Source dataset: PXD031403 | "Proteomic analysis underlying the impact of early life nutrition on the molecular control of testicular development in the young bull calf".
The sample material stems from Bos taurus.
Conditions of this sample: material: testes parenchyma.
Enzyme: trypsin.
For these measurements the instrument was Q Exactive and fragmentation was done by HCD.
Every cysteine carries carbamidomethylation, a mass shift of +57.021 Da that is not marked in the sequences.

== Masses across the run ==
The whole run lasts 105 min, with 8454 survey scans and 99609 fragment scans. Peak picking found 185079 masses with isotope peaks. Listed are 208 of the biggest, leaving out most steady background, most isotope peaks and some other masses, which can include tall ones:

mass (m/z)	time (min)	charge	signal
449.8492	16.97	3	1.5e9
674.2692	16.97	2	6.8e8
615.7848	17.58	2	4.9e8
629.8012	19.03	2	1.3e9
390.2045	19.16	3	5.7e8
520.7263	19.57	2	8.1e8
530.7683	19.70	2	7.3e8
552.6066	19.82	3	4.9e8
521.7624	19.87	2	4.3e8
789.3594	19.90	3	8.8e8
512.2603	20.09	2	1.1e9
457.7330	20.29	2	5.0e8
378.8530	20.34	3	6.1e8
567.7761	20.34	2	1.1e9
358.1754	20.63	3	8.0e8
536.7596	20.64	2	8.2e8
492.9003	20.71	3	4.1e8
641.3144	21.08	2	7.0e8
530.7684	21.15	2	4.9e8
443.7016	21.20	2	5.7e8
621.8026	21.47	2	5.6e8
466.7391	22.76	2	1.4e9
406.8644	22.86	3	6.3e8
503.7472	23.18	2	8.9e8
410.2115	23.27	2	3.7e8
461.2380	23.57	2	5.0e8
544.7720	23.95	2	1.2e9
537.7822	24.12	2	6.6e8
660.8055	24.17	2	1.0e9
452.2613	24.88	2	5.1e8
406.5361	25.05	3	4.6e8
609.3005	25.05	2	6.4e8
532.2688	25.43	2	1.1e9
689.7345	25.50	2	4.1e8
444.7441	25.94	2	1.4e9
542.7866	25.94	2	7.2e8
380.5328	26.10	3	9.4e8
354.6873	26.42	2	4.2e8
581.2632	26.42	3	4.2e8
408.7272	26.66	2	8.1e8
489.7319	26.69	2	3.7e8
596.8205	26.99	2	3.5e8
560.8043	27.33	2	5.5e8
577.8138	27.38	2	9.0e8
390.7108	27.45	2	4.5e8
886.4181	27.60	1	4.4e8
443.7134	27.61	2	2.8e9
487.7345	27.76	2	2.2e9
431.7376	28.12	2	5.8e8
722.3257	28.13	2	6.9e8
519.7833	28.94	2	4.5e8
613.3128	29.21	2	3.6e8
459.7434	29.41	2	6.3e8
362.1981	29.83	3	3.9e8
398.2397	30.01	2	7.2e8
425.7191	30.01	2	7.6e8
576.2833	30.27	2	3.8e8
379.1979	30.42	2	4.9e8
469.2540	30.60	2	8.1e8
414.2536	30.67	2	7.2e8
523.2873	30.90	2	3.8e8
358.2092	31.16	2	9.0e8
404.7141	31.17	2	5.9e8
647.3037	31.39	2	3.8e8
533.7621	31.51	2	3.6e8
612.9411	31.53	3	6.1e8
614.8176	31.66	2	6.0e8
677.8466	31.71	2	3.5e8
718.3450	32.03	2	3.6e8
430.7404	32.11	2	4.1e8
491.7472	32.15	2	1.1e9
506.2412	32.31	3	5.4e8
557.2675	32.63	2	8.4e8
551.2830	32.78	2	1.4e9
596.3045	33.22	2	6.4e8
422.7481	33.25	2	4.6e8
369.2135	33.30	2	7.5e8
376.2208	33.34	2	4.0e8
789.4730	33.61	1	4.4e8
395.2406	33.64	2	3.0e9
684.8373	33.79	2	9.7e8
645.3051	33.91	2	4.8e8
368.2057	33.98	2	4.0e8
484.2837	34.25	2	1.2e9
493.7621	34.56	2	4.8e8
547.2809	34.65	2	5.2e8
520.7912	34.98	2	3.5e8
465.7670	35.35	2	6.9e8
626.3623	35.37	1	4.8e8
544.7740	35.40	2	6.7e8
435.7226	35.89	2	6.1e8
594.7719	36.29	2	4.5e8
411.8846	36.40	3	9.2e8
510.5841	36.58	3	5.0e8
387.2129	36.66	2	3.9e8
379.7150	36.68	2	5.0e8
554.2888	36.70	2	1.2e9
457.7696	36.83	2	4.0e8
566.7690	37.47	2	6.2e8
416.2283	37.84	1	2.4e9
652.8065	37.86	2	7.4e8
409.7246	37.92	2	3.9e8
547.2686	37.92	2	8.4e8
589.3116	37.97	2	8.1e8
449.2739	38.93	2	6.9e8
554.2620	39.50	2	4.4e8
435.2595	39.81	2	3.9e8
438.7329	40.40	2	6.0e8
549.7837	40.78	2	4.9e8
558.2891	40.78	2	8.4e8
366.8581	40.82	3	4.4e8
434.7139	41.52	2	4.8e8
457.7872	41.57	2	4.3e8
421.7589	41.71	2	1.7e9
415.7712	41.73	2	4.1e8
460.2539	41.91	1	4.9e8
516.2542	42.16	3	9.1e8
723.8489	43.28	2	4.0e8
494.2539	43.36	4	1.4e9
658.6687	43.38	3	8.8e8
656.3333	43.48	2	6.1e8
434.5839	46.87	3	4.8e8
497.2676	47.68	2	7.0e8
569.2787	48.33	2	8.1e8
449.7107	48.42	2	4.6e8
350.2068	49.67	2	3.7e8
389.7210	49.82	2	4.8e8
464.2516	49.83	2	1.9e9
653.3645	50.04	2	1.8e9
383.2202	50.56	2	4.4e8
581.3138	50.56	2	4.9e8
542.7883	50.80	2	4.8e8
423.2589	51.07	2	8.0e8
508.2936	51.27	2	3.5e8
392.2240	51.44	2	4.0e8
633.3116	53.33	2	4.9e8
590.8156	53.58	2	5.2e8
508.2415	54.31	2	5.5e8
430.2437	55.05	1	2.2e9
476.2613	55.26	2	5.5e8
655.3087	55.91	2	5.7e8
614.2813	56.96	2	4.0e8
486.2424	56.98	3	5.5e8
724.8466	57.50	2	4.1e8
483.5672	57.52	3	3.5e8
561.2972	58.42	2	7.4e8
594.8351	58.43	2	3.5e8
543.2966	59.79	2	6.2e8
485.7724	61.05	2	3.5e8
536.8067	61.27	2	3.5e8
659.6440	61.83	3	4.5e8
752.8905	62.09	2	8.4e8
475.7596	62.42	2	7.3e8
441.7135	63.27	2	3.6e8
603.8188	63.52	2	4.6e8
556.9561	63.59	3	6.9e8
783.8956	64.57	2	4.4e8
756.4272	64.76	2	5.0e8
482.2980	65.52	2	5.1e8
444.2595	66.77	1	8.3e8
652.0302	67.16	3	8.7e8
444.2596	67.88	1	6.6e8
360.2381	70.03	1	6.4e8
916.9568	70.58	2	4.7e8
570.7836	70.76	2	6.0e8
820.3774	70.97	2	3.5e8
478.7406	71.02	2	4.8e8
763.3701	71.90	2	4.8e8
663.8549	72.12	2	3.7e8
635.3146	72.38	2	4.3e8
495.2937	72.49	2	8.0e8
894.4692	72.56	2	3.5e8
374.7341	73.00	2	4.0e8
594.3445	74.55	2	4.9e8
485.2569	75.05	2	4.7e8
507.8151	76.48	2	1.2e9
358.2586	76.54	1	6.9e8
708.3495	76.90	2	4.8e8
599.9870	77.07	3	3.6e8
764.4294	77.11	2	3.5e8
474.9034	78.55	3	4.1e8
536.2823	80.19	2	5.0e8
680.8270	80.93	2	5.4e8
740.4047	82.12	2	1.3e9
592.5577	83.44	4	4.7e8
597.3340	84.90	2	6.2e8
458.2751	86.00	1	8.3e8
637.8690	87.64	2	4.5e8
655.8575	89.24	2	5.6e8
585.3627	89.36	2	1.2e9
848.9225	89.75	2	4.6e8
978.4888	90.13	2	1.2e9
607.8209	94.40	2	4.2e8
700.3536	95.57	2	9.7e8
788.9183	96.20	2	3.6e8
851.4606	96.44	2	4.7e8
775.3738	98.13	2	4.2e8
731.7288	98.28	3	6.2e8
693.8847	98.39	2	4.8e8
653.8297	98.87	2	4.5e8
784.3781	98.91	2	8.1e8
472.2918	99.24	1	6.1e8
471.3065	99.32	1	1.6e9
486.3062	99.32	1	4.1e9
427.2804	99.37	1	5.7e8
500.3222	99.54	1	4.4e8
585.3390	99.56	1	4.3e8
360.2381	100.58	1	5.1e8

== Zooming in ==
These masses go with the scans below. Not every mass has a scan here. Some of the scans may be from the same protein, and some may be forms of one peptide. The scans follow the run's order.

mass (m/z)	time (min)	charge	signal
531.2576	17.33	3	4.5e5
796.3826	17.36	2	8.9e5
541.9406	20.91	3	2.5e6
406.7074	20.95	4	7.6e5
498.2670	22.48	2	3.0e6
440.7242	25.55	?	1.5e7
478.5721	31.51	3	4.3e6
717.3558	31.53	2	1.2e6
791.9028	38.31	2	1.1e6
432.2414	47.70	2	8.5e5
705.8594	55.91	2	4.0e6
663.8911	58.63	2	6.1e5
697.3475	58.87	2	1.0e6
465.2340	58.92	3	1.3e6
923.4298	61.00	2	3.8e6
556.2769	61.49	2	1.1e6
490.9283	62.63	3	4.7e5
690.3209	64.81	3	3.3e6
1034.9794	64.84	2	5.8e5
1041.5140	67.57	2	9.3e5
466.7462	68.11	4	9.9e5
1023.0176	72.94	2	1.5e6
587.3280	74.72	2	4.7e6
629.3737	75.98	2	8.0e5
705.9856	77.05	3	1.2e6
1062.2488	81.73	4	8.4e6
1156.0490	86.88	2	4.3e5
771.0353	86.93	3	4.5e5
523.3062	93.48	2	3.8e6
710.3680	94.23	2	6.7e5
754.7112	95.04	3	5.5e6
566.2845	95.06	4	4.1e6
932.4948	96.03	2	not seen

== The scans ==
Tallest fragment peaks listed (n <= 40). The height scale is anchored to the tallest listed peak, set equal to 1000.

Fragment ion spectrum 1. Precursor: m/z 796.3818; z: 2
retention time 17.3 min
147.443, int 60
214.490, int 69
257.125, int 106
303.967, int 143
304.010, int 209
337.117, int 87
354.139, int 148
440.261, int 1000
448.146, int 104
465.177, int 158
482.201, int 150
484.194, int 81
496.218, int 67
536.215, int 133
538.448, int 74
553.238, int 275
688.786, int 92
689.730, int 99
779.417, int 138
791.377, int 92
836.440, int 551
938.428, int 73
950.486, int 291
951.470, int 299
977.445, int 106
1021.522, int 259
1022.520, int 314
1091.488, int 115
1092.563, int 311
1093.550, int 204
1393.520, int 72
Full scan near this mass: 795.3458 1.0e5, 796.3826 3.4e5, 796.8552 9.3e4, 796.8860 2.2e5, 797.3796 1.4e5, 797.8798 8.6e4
Ranking:
1) ENQQAANGPNQPPAR (90%)
Protein: Y-box binding protein 3 (YBX3, A0A3Q1LIJ0)
Annotated peaks:
int(QQ)	257.125
b3-18	354.139
y4	440.261
b4-18	482.201
b5-18	553.238
y7	779.417
y8	836.440
y9	950.486
y10	1021.522
y10+i	1022.520
y11	1092.563

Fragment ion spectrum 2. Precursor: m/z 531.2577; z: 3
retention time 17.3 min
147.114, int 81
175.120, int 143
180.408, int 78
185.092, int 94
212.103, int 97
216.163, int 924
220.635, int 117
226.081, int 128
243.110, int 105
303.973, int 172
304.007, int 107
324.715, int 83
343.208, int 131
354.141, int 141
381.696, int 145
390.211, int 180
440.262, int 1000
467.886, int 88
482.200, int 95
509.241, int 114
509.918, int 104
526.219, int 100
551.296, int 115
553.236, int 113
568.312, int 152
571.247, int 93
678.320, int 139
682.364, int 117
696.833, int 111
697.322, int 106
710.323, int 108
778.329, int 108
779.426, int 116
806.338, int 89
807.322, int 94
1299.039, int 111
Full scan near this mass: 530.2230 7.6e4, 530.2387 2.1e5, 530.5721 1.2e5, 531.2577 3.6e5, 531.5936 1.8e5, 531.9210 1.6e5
Ranking:
1) ENQQAANGPNQPPAR (99%)
Protein: Y-box binding protein 3 (YBX3, A0A3Q1LIJ0)
Annotated peaks:
y1	175.120
int(PN)	212.103
y4^2	220.635
b2-18	226.081
int(NQ)	243.110
y3	343.208
b3-18	354.141
y7-17^2	381.696
y7^2	390.211
y4	440.262
b4-18	482.200
y5-17	551.296
b5-18	553.236
b5	571.247
y6	682.364

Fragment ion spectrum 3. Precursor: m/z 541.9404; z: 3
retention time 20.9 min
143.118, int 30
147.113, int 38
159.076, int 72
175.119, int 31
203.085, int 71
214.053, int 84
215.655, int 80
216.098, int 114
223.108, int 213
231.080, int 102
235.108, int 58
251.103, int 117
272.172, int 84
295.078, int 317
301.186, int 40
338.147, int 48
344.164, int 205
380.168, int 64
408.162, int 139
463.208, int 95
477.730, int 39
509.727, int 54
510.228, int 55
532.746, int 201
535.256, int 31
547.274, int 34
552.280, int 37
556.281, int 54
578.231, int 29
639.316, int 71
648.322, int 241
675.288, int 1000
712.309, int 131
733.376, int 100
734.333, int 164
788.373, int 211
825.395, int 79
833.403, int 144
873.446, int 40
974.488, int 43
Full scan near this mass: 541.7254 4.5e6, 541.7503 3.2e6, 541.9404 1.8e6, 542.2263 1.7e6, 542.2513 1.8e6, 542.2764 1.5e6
Ranking:
1) SAGLPSHTSSISQHSK (90%)
Protein: Alpha-ketoglutarate dehydrogenase component 4 (KGD4, P82908)
Annotated peaks:
y1	147.113
b2	159.076
b3	216.098
y10-18^2	547.274
y10^2	556.281
y12-18^2	639.316
y12^2	648.322
y14^2	733.376
y8	873.446
y9	974.488
Likely co-fragmented peptide: M(ox)M(ox)IPDCQR (2+), giving y1 175.119, b2 295.078, b3 408.162, y3 463.208, y5 675.288, y6 788.373

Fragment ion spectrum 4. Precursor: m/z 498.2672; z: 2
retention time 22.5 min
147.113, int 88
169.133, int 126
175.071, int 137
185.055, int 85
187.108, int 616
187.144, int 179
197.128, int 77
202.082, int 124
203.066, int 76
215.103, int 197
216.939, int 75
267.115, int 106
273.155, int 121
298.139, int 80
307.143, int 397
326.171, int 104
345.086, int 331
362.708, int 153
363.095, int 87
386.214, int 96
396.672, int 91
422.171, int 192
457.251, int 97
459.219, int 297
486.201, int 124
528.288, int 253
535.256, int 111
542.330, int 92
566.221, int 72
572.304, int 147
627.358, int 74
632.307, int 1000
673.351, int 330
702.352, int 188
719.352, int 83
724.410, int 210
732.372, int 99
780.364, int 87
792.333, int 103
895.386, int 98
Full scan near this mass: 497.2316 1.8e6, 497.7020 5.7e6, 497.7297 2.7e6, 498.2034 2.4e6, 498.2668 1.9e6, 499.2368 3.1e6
Ranking:
1) EAAPVAAGPGR (90%)
Protein: Rab11 family-interacting protein 1 (RAB11FIP1, E1BKQ2)
Annotated peaks:
y8^2	362.708
y4	386.214
y5	457.251
y6	528.288
y7	627.358
y8	724.410

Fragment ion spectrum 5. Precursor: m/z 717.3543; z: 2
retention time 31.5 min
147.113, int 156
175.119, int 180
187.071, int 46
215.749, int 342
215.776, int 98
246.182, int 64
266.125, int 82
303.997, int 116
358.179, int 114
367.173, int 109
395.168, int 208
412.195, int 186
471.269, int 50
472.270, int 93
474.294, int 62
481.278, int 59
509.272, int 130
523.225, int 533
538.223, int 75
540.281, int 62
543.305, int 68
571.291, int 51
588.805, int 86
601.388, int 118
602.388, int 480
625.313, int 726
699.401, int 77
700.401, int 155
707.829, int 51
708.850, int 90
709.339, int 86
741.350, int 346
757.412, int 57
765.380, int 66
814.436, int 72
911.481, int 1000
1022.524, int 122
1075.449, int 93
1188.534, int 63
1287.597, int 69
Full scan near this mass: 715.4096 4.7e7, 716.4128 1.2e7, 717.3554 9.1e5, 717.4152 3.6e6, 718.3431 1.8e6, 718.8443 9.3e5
Ranking:
1) AGEHQPGPADDLVK (99%)
Protein: Rab11 family-interacting protein 1 (RAB11FIP1, E1BKQ2)
Annotated peaks:
y1	147.113
int(GE)	187.071
y2	246.182
int(HQ)	266.125
a4	367.173
b4	395.168
y4	474.294
b5	523.225
b11^2	538.223
y11^2	588.805
p-17^2	708.850
y7	757.412
y8	814.436
y9	911.481
y10-17	1022.524
b11	1075.449
b12	1188.534
b13	1287.597

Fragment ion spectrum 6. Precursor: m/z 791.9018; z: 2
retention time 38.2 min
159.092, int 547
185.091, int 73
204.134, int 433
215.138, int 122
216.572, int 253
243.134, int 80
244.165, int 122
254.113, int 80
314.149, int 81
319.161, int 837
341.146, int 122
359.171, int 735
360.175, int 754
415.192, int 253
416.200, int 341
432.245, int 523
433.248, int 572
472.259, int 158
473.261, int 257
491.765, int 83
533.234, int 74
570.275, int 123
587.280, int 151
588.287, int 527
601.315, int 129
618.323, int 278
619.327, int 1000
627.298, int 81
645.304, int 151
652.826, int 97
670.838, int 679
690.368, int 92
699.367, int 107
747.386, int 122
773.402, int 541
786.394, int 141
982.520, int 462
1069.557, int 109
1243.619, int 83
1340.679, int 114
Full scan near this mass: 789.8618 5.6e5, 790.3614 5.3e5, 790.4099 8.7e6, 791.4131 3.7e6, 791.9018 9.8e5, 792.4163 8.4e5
Ranking:
1) EIPSSSPVSPQETPK (99%)
Protein: Sorbin and SH3 domain containing 1 (SORBS1, A0A3Q1LRD5)
Annotated peaks:
a2	215.138
b2	243.134
y2	244.165
y9^2	491.765
y13^2	670.838
y6	699.367
y7	786.394
y9	982.520
y10	1069.557
y12	1243.619
y13	1340.679

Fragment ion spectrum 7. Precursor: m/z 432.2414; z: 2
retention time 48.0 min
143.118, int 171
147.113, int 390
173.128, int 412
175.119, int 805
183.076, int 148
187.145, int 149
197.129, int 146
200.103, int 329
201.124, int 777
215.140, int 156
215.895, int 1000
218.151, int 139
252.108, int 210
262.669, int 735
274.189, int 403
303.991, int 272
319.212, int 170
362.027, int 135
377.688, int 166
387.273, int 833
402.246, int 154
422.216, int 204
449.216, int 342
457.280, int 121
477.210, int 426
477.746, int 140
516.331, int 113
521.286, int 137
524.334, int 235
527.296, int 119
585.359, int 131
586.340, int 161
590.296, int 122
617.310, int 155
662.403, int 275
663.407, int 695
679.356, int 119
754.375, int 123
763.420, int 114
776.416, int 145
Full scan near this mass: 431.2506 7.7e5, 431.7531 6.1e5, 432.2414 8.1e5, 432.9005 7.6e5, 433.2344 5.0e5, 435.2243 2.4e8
Ranking:
1) (pyro)-QDLHLVR (99%)
Protein: m7GpppX diphosphatase (DCPS, Q8MJJ7)
Annotated peaks:
y1	175.119
y4^2	262.669
y2	274.189
y5^2	319.212
y3	387.273
a4	449.216
b4	477.210
y4	524.334
b5	590.296
Likely co-fragmented peptide: NHVAVPTHFFK (3+), giving y1 147.113, b2 252.108, b4 422.216, b5 521.286, y5 679.356, y6 776.416

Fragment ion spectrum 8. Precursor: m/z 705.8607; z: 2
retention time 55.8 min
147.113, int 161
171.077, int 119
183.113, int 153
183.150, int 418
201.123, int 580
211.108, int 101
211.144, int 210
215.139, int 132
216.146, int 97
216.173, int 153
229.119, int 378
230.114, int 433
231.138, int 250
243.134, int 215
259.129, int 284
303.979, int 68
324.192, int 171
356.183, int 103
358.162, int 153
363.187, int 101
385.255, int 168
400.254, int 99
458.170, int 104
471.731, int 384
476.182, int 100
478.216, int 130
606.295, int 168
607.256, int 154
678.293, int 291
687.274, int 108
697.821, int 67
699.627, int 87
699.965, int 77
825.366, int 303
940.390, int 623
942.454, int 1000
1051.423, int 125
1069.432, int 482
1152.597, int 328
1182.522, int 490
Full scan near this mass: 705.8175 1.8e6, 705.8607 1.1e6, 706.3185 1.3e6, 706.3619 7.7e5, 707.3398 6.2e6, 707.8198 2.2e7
Ranking:
1) ASDHEGLLSDPLR with an M+1 precursor (35%)
Protein: Rab11 family-interacting protein 1 (RAB11FIP1, E1BKQ2), if the peptide is right
Annotated peaks:
y3	385.255

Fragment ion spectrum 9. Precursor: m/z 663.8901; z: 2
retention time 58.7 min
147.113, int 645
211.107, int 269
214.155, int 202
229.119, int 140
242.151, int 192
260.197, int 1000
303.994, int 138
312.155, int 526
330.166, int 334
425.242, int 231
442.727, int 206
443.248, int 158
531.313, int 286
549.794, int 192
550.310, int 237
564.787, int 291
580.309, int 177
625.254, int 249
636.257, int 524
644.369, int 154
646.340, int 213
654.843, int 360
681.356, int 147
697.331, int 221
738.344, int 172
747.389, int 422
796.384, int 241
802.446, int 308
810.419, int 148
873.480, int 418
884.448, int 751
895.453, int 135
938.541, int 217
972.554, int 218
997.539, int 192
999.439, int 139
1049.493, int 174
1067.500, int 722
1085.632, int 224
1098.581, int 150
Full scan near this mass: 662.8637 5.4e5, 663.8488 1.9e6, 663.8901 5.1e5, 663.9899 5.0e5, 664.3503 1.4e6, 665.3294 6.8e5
Ranking:
1) QILVAGTPVSSVR (85%)
Protein: Deoxynucleotidyltransferase terminal-interacting protein 2 (DNTTIP2, Q0P5H2)
Annotated peaks:
a2	214.155
b2	242.151
y6	644.369
y8	802.446
y9	873.480
y10	972.554
y11	1085.632

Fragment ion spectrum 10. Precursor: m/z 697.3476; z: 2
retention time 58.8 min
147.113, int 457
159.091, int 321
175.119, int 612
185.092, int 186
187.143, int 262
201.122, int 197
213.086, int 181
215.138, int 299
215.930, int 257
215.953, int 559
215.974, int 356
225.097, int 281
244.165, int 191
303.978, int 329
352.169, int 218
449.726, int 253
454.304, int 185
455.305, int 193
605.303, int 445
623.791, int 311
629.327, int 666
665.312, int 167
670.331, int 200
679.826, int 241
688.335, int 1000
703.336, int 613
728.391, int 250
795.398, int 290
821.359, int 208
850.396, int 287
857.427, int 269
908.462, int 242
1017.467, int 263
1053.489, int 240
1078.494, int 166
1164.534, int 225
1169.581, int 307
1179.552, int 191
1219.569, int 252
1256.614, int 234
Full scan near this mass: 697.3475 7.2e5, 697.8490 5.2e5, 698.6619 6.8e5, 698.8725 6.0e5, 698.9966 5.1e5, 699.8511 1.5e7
Ranking:
1) HSNFLGAYDTIR (90%)
Protein: Laminin subunit beta-2 (LAMB2, E1BDK6)
Annotated peaks:
y1	175.119
b2	225.097
p-18^2	688.335
y7	795.398
y8	908.462
y10	1169.581
b11	1219.569
y11	1256.614

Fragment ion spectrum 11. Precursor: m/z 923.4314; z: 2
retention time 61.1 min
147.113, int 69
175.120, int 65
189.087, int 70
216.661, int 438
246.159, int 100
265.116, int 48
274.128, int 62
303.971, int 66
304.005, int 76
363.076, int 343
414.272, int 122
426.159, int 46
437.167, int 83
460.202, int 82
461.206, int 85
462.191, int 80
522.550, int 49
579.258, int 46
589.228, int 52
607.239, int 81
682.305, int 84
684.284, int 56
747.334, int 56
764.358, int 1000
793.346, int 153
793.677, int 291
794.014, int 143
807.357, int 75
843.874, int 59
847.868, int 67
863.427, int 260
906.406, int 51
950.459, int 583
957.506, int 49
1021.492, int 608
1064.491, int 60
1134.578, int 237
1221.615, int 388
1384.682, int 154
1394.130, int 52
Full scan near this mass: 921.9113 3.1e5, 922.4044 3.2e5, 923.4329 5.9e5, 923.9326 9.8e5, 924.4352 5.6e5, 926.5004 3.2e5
Ranking:
1) STSGEYSLASVPEYEAR (99%)
Protein: Family with sequence similarity 169 member A (FAM169A, A0A3Q1LX85)
Annotated peaks:
y1	175.120
b2	189.087
y2	246.159
int(SGEY)	437.167
b5	462.191
b6-18	607.239
y6-17	747.334
y6	764.358
b8-18	807.357
y7	863.427
y8	950.459
y9	1021.492
b11-18	1064.491
y10	1134.578
y11	1221.615
y12	1384.682

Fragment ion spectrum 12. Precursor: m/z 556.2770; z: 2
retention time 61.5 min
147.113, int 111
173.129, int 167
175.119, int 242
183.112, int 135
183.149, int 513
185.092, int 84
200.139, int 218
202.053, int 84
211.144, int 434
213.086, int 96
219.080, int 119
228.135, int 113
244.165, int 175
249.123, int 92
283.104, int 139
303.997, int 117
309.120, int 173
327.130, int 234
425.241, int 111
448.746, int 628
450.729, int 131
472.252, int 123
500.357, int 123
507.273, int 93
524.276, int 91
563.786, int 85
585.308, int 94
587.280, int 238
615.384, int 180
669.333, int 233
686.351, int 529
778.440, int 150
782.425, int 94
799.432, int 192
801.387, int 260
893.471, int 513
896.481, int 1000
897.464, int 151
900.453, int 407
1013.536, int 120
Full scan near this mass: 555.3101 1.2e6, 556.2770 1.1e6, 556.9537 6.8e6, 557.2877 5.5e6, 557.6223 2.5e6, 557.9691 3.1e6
Ranking:
1) AM(ox)DYDVLLR (99%)
Protein: Laminin subunit beta-2 (LAMB2, E1BDK6)
Annotated peaks:
y1	175.119
b2	219.080
y4	500.357
p-64^2	524.276
y5	615.384
y6	778.440
y7	893.471
Likely co-fragmented peptide: ETNLDSLPLVDTHSK (3+), giving y1 147.113, y4 472.252, y5 587.280, y6 686.351, y7 799.432, y8 896.481

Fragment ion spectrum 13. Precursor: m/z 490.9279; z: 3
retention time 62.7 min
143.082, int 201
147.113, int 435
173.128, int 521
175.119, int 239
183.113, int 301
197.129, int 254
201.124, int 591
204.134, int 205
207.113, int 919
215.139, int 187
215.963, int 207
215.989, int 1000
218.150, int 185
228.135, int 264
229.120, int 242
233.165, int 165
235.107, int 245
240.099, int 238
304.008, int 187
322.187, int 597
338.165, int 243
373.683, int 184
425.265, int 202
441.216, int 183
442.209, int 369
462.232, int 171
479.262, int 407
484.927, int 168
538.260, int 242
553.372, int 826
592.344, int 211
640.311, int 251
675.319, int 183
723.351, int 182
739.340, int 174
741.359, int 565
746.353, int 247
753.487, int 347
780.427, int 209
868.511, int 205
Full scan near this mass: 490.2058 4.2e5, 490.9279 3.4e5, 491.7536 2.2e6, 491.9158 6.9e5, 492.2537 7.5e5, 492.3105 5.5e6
Ranking:
1) QQELLLAHTDFR (90%)
Protein: RING-type E3 ubiquitin transferase (ZNF598, E1B928)
Annotated peaks:
y1	175.119
b2-17	240.099
y2	322.187
y5^2	338.165
y6^2	373.683
p-18^3	484.927
y4	538.260
b11-17^2	640.311
y5	675.319
y6	746.353

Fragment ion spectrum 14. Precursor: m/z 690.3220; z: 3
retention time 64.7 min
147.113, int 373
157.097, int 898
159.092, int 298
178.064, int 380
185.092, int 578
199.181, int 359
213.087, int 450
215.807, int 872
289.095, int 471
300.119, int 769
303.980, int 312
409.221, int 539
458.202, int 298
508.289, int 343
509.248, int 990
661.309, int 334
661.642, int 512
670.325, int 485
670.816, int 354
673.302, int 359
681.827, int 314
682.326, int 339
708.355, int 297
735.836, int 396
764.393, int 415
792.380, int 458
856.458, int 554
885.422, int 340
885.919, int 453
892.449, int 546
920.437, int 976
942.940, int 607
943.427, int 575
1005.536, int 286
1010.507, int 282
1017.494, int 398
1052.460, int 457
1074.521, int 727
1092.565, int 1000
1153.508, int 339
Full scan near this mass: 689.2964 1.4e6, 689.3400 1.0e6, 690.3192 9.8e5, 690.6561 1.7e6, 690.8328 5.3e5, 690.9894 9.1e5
Ranking:
1) SPDWLMHQGPPDTAEM(ox)IK (99%)
Protein: Alpha-ketoglutarate dehydrogenase component 4 (KGD4, P82908)
Annotated peaks:
y1	147.113
a2	157.097
W immonium	159.092
b2	185.092
int(PD)	213.087
b3	300.119
y9^2	509.248
y12-18^2	661.309
y12^2	670.325
y6	708.355
y13^2	735.836
y14^2	792.380
y15^2	885.422
y15^2+i	885.919
y8	920.437
y16^2	942.940
y9	1017.494
b9	1052.460
y10	1074.521
Likely co-fragmented peptide: CQSLQEELAFR (2+), giving b2 289.095, y6 764.393, y7 892.449, y8 1005.536, y9 1092.565

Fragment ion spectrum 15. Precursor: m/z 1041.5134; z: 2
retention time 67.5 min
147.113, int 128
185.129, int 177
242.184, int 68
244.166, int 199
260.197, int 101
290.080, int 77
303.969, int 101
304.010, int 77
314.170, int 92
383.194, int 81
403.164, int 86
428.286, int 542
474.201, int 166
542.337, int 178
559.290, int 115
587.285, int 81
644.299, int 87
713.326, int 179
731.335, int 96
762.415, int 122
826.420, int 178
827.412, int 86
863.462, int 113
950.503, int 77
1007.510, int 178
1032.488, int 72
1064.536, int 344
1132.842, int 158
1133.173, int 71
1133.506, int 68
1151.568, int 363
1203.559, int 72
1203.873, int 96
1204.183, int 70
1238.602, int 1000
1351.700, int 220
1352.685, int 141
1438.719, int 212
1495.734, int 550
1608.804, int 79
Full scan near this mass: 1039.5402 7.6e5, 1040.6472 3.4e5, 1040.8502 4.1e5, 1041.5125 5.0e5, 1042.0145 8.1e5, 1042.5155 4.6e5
Ranking:
1) ALECLGSISSGGSTGYNPALK (75%)
Annotated peaks:
y1	147.113
b2	185.129
y2-18	242.184
y2	260.197
int(EC)	290.080
b3	314.170
int(LEC)	403.164
y4	428.286
b4	474.201
a5	559.290
b5	587.285
b6	644.299
b7-18	713.326
b7	731.335
y7	762.415
b8-18	826.420
y8	863.462
y9	950.503
y10	1007.510
y11	1064.536
y12	1151.568
y13	1238.602
y14	1351.700
y15	1438.719
y16	1495.734
y17	1608.804

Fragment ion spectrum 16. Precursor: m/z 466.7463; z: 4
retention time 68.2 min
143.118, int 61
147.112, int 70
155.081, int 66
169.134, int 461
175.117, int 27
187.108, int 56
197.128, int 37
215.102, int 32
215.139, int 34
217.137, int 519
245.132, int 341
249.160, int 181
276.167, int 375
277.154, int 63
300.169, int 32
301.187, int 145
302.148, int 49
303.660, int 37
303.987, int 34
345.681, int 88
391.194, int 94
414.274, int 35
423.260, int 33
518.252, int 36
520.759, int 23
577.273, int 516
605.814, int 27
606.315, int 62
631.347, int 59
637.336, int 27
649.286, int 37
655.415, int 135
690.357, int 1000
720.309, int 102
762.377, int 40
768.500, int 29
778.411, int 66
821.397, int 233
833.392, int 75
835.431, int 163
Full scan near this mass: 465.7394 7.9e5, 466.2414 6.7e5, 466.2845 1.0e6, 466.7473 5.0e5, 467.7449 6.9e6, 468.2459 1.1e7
Ranking: unidentified

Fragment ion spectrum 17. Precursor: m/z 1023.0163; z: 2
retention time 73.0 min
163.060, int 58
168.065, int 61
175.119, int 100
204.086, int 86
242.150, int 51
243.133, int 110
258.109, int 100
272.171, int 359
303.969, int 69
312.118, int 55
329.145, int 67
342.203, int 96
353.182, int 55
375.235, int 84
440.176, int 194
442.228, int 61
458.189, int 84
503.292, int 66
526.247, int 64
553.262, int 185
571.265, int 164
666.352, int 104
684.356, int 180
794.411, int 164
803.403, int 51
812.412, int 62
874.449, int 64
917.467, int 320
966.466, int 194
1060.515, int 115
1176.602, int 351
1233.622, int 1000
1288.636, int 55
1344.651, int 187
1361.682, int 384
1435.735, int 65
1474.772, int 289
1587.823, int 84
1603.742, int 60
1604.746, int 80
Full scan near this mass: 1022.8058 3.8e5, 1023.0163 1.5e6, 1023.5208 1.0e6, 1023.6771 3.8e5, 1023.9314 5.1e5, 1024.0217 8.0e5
Ranking:
1) EAEQLLQGPLGDQYQTVR (99%)
Protein: Laminin subunit beta-2 (LAMB2, E1BDK6)
Annotated peaks:
y1	175.119
int(QL)	242.150
int(EQ)	258.109
b3-18	312.118
int(AEQ)	329.145
y3	375.235
b4-18	440.176
int(AEQL)	442.228
b4	458.189
y4	503.292
b5-18	553.262
b5	571.265
y5	666.352
b6	684.356
y6	794.411
b7	812.412
y8	966.466
y10	1176.602
y11	1233.622
y12-17	1344.651
y12	1361.682
y13	1474.772
y14	1587.823
Likely co-fragmented peptide: ELVVSNNDIGEAGVQALCR (2+), giving b2 243.133, b3 342.203, y10 1060.515, y12 1288.636, y15 1603.742

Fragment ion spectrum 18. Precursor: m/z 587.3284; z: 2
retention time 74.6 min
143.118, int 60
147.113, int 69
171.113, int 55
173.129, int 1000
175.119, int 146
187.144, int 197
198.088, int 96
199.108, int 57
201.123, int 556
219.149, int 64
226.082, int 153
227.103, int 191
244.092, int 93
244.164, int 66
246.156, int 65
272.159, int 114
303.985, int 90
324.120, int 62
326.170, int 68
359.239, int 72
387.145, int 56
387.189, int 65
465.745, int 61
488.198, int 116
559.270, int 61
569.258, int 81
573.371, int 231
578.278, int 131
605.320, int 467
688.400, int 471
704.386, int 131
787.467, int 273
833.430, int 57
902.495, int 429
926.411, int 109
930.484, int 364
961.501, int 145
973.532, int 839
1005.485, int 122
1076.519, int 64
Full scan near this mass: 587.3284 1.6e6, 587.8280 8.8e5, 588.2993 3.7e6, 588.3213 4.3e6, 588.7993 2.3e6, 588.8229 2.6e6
Ranking:
1) SLADVDTILAR (99%)
Protein: Laminin subunit beta-2 (LAMB2, E1BDK6)
Annotated peaks:
a2	173.129
y1	175.119
b2	201.123
a3	244.164
y2	246.156
b3	272.159
y3	359.239
b4	387.189
y5	573.371
y6	688.400
y7	787.467
y8	902.495
y9	973.532

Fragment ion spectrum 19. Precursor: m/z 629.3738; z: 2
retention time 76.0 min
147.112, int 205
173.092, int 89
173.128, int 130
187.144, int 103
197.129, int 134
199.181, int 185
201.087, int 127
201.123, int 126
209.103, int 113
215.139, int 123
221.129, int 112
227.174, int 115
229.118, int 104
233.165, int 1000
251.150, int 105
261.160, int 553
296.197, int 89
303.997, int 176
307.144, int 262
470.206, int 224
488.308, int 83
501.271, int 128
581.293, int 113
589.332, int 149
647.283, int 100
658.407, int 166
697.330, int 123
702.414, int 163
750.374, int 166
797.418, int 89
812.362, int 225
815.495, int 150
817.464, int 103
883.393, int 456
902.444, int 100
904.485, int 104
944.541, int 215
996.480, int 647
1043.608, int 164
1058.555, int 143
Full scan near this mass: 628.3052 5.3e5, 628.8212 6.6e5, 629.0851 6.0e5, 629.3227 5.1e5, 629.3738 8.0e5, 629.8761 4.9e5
Ranking:
1) LTVELLQVTNK (99%)
Protein: Choline transporter-like protein 3 (SLC44A3, A5PK40)
Annotated peaks:
y1	147.112
a2	187.144
b2-18	197.129
b2	215.139
b3-18	296.197
y5	589.332
y6	702.414
y7	815.495
y8	944.541
y9	1043.608
Likely co-fragmented peptide: FLLADNLYCK (2+), giving b2 261.160, y2 307.144, y3 470.206, y5 697.330, y6 812.362, y7 883.393, y8 996.480

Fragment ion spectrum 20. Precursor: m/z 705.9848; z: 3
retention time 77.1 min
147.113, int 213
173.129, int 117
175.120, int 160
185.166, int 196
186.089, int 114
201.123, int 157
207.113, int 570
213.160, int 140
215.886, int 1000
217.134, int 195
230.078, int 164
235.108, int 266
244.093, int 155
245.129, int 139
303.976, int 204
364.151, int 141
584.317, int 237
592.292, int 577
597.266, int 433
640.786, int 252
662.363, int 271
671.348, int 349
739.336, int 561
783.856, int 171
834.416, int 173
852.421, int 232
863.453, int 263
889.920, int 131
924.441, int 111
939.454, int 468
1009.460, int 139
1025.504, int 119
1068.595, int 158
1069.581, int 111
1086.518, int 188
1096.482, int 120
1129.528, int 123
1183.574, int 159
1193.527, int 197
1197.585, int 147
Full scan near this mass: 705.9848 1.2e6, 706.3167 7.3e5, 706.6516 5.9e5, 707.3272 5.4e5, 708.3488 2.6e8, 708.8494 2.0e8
Ranking:
1) SFESTVGQSPDM(ox)YSYVFR (99%)
Protein: Cation-dependent mannose-6-phosphate receptor (M6PR, P11456)
Annotated peaks:
y1	175.120
a2	207.113
b2	235.108
b3	364.151
y4	584.317
y9^2	597.266
y10^2	640.786
y5	671.348
y6	834.416
y8	1096.482
y9-64	1129.528
y9	1193.527

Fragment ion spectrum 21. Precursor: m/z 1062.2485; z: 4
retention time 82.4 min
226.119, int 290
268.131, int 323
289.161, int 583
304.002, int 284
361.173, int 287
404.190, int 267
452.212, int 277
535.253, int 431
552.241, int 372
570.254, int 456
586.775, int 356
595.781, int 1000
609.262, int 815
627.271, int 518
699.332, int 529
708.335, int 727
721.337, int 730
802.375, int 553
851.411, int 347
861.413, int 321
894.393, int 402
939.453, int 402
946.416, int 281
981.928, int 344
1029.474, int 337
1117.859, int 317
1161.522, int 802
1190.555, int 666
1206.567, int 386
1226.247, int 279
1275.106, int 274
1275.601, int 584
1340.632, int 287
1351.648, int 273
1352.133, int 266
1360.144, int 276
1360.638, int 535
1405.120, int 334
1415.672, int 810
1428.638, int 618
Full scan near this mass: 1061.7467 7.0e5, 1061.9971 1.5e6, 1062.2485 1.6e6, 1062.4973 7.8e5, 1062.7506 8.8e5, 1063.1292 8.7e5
Ranking: no reliable match

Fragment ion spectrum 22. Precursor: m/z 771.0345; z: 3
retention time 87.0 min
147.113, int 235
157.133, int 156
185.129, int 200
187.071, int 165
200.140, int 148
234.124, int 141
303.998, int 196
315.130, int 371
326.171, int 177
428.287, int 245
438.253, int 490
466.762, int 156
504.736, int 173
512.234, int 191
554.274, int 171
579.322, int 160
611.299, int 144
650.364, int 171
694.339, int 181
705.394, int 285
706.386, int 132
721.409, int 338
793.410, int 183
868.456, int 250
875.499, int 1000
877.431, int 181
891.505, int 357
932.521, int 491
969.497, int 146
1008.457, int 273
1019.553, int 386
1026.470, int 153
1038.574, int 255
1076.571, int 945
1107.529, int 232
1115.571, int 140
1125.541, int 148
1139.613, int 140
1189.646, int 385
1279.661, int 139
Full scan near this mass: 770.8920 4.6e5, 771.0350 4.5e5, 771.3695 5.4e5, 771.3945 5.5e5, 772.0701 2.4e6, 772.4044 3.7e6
Ranking:
1) ALEWVGGIDNDGDTYYNPALK (90%)
Protein: Ig-like domain-containing protein (A0A3Q1M667)
Annotated peaks:
y1	147.113
a2	157.133
b2	185.129
y4	428.287
y6	705.394
y7	868.456
y8	969.497
Likely co-fragmented peptide: ANDTTFGLAAGVFTR (2+), giving y5 579.322, y6 650.364, y9 891.505, y10 1038.574

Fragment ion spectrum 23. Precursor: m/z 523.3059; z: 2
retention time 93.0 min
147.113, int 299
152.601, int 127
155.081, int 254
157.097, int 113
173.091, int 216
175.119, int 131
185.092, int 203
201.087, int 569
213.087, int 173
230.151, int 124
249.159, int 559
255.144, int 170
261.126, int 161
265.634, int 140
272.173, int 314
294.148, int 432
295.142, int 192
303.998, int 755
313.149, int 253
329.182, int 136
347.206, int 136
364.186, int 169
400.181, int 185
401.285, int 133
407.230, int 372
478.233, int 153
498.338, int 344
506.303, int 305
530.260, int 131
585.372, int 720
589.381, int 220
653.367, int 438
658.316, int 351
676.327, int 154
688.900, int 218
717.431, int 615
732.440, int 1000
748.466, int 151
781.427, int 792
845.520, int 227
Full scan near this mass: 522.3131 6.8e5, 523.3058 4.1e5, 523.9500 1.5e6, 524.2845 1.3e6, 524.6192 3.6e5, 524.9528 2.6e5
Ranking:
1) EAIFSLLPR (99%)
Protein: EGF domain-specific O-linked N-acetylglucosamine transferase (EOGT, A0JND3)
Annotated peaks:
a2	173.091
y1	175.119
b2	201.087
y2-17	255.144
y2	272.173
y4	498.338
b5-18	530.260
y5	585.372
y6	732.440
y7	845.520
Likely co-fragmented peptide: LYSPSQIGAFVLM(ox)K (3+), giving y1 147.113, y2 294.148, b3 364.186, y3 407.230, y4 506.303, y5 653.367, b6 676.327, y7 781.427

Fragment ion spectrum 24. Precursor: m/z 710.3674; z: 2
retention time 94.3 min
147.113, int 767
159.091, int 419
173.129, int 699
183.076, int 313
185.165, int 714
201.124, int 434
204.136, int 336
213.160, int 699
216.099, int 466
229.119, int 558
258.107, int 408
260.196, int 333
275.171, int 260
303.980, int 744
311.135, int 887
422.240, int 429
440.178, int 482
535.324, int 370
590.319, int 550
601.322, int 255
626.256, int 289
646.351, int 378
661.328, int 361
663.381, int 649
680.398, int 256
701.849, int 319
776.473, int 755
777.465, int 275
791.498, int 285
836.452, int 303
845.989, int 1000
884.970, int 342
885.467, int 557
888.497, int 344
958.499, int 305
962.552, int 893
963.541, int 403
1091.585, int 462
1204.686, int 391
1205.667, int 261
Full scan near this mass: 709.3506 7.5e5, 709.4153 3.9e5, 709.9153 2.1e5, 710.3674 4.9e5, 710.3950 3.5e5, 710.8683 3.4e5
Ranking:
1) EAQEWLQQFIK (99%)
Protein: Ethylmalonyl-CoA decarboxylase (ECHDC1, Q2HJD5)
Annotated peaks:
y1	147.113
W immonium	159.091
b2-18	183.076
y2	260.196
b3-18	311.135
b4-18	440.178
y4	535.324
y9-18^2	601.322
b5-18	626.256
y5-17	646.351
y5	663.381
p-17^2	701.849
y6	776.473
y7	962.552
y8	1091.585

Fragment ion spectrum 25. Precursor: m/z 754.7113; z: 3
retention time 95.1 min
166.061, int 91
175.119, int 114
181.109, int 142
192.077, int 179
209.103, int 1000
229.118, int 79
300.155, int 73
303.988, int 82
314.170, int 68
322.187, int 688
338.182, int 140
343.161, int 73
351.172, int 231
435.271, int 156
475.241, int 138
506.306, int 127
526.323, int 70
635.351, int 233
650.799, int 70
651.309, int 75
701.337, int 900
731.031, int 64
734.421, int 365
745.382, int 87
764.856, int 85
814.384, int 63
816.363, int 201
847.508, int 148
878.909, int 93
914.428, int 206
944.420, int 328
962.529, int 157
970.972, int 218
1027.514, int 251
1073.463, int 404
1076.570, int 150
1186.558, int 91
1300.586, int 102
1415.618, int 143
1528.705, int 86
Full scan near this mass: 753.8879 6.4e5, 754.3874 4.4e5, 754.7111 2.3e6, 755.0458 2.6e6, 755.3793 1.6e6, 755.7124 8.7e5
Ranking:
1) AHLLAEVIDNLEQDPEHYR (99%)
Protein: a variant or close relative of m7GpppX diphosphatase (DCPS, Q8MJJ7)
Annotated peaks:
y1	175.119
a2	181.109
b2	209.103
int(EV)	229.118
int(AEV)	300.155
int(LAE)	314.170
b3	322.187
y2	338.182
int(IDN)	343.161
y5^2	351.172
b4	435.271
y3	475.241
b5	506.306
b6	635.351
y10^2	650.799
y5	701.337
y18^3	731.031
b7	734.421
y12^2	764.856
y13^2	814.384
y6	816.363
b8	847.508
y14^2	878.909
y15^2	914.428
y7	944.420
b9	962.529
y16^2	970.972
y17^2	1027.514
y8	1073.463
b10	1076.570
y9	1186.558
y10	1300.586
y11	1415.618
y12	1528.705

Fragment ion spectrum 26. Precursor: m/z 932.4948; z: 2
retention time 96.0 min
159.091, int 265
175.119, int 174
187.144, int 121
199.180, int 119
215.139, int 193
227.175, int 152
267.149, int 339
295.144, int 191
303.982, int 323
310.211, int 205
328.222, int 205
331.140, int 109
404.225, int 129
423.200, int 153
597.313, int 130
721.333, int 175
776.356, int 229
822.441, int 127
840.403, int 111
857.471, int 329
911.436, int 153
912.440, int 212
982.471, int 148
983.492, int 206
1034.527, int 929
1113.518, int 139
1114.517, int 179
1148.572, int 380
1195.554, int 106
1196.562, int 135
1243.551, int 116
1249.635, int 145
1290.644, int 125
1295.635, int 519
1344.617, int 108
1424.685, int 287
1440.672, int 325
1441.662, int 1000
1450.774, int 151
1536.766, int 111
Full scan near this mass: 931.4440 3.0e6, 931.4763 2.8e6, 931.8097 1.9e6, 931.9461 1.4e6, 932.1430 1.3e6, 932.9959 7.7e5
Ranking: no confident match

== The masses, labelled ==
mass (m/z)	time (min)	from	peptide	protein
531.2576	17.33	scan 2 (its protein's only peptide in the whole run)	ENQQAANGPNQPPAR	YBX3 (rests on one peptide)
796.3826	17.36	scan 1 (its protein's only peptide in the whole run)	ENQQAANGPNQPPAR	YBX3 (rests on one peptide)
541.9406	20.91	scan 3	SAGLPSHTSSISQHSK	KGD4
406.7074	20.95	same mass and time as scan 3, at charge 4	SAGLPSHTSSISQHSK	KGD4
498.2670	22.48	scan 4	EAAPVAAGPGR	RAB11FIP1
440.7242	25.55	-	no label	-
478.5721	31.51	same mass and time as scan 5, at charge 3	AGEHQPGPADDLVK	RAB11FIP1
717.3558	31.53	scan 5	AGEHQPGPADDLVK	RAB11FIP1
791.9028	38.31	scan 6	EIPSSSPVSPQETPK	SORBS1
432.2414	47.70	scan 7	(pyro)-QDLHLVR	DCPS
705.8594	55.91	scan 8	ASDHEGLLSDPLR with an M+1 precursor (only a guess)	RAB11FIP1, if the peptide is right
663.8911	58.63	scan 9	QILVAGTPVSSVR	DNTTIP2
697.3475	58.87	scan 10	HSNFLGAYDTIR	LAMB2
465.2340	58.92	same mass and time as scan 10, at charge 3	HSNFLGAYDTIR	LAMB2
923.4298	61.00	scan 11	STSGEYSLASVPEYEAR	FAM169A
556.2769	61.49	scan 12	AM(ox)DYDVLLR	LAMB2
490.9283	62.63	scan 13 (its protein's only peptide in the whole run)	QQELLLAHTDFR	ZNF598 (rests on one peptide)
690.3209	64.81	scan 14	SPDWLMHQGPPDTAEM(ox)IK	KGD4
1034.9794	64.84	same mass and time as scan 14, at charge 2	SPDWLMHQGPPDTAEM(ox)IK	KGD4
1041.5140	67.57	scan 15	ALECLGSISSGGSTGYNPALK (uncertain)	-
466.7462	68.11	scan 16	no label	-
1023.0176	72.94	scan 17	EAEQLLQGPLGDQYQTVR	LAMB2
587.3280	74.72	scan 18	SLADVDTILAR	LAMB2
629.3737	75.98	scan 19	LTVELLQVTNK	SLC44A3
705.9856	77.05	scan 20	SFESTVGQSPDM(ox)YSYVFR	M6PR
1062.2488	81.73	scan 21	no label	-
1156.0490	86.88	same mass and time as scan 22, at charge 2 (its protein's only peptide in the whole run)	ALEWVGGIDNDGDTYYNPALK	Ig-like domain-containing protein (A0A3Q1M667) (rests on one peptide)
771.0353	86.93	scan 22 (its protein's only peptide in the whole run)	ALEWVGGIDNDGDTYYNPALK	Ig-like domain-containing protein (A0A3Q1M667) (rests on one peptide)
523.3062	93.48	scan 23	EAIFSLLPR	EOGT
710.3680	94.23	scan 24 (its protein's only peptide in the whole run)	EAQEWLQQFIK	ECHDC1 (rests on one peptide)
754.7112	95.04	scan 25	AHLLAEVIDNLEQDPEHYR	a variant or close relative of DCPS
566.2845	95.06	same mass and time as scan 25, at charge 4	AHLLAEVIDNLEQDPEHYR	a variant or close relative of DCPS
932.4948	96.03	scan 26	no label	-

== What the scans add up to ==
- Scans 3 and 14: 2 peptides of Alpha-ketoglutarate dehydrogenase component 4 (KGD4, P82908). These scans cover residues 42-57 and 61-78 of its 103 residues.
- Scans 4 and 5: 2 peptides of Rab11 family-interacting protein 1 (RAB11FIP1, E1BKQ2). These scans cover residues 467-480 and 485-495 of its 1220 residues. Scan 8 may belong here too.
- Scans 7 and 25: 2 peptides of m7GpppX diphosphatase (DCPS, Q8MJJ7) or of its close relatives.
- Scans 10, 12, 17 and 18: 4 peptides of Laminin subunit beta-2 (LAMB2, E1BDK6). These scans cover residues 622-630, 1327-1338, 1569-1579 and 1701-1718 of its 1802 residues.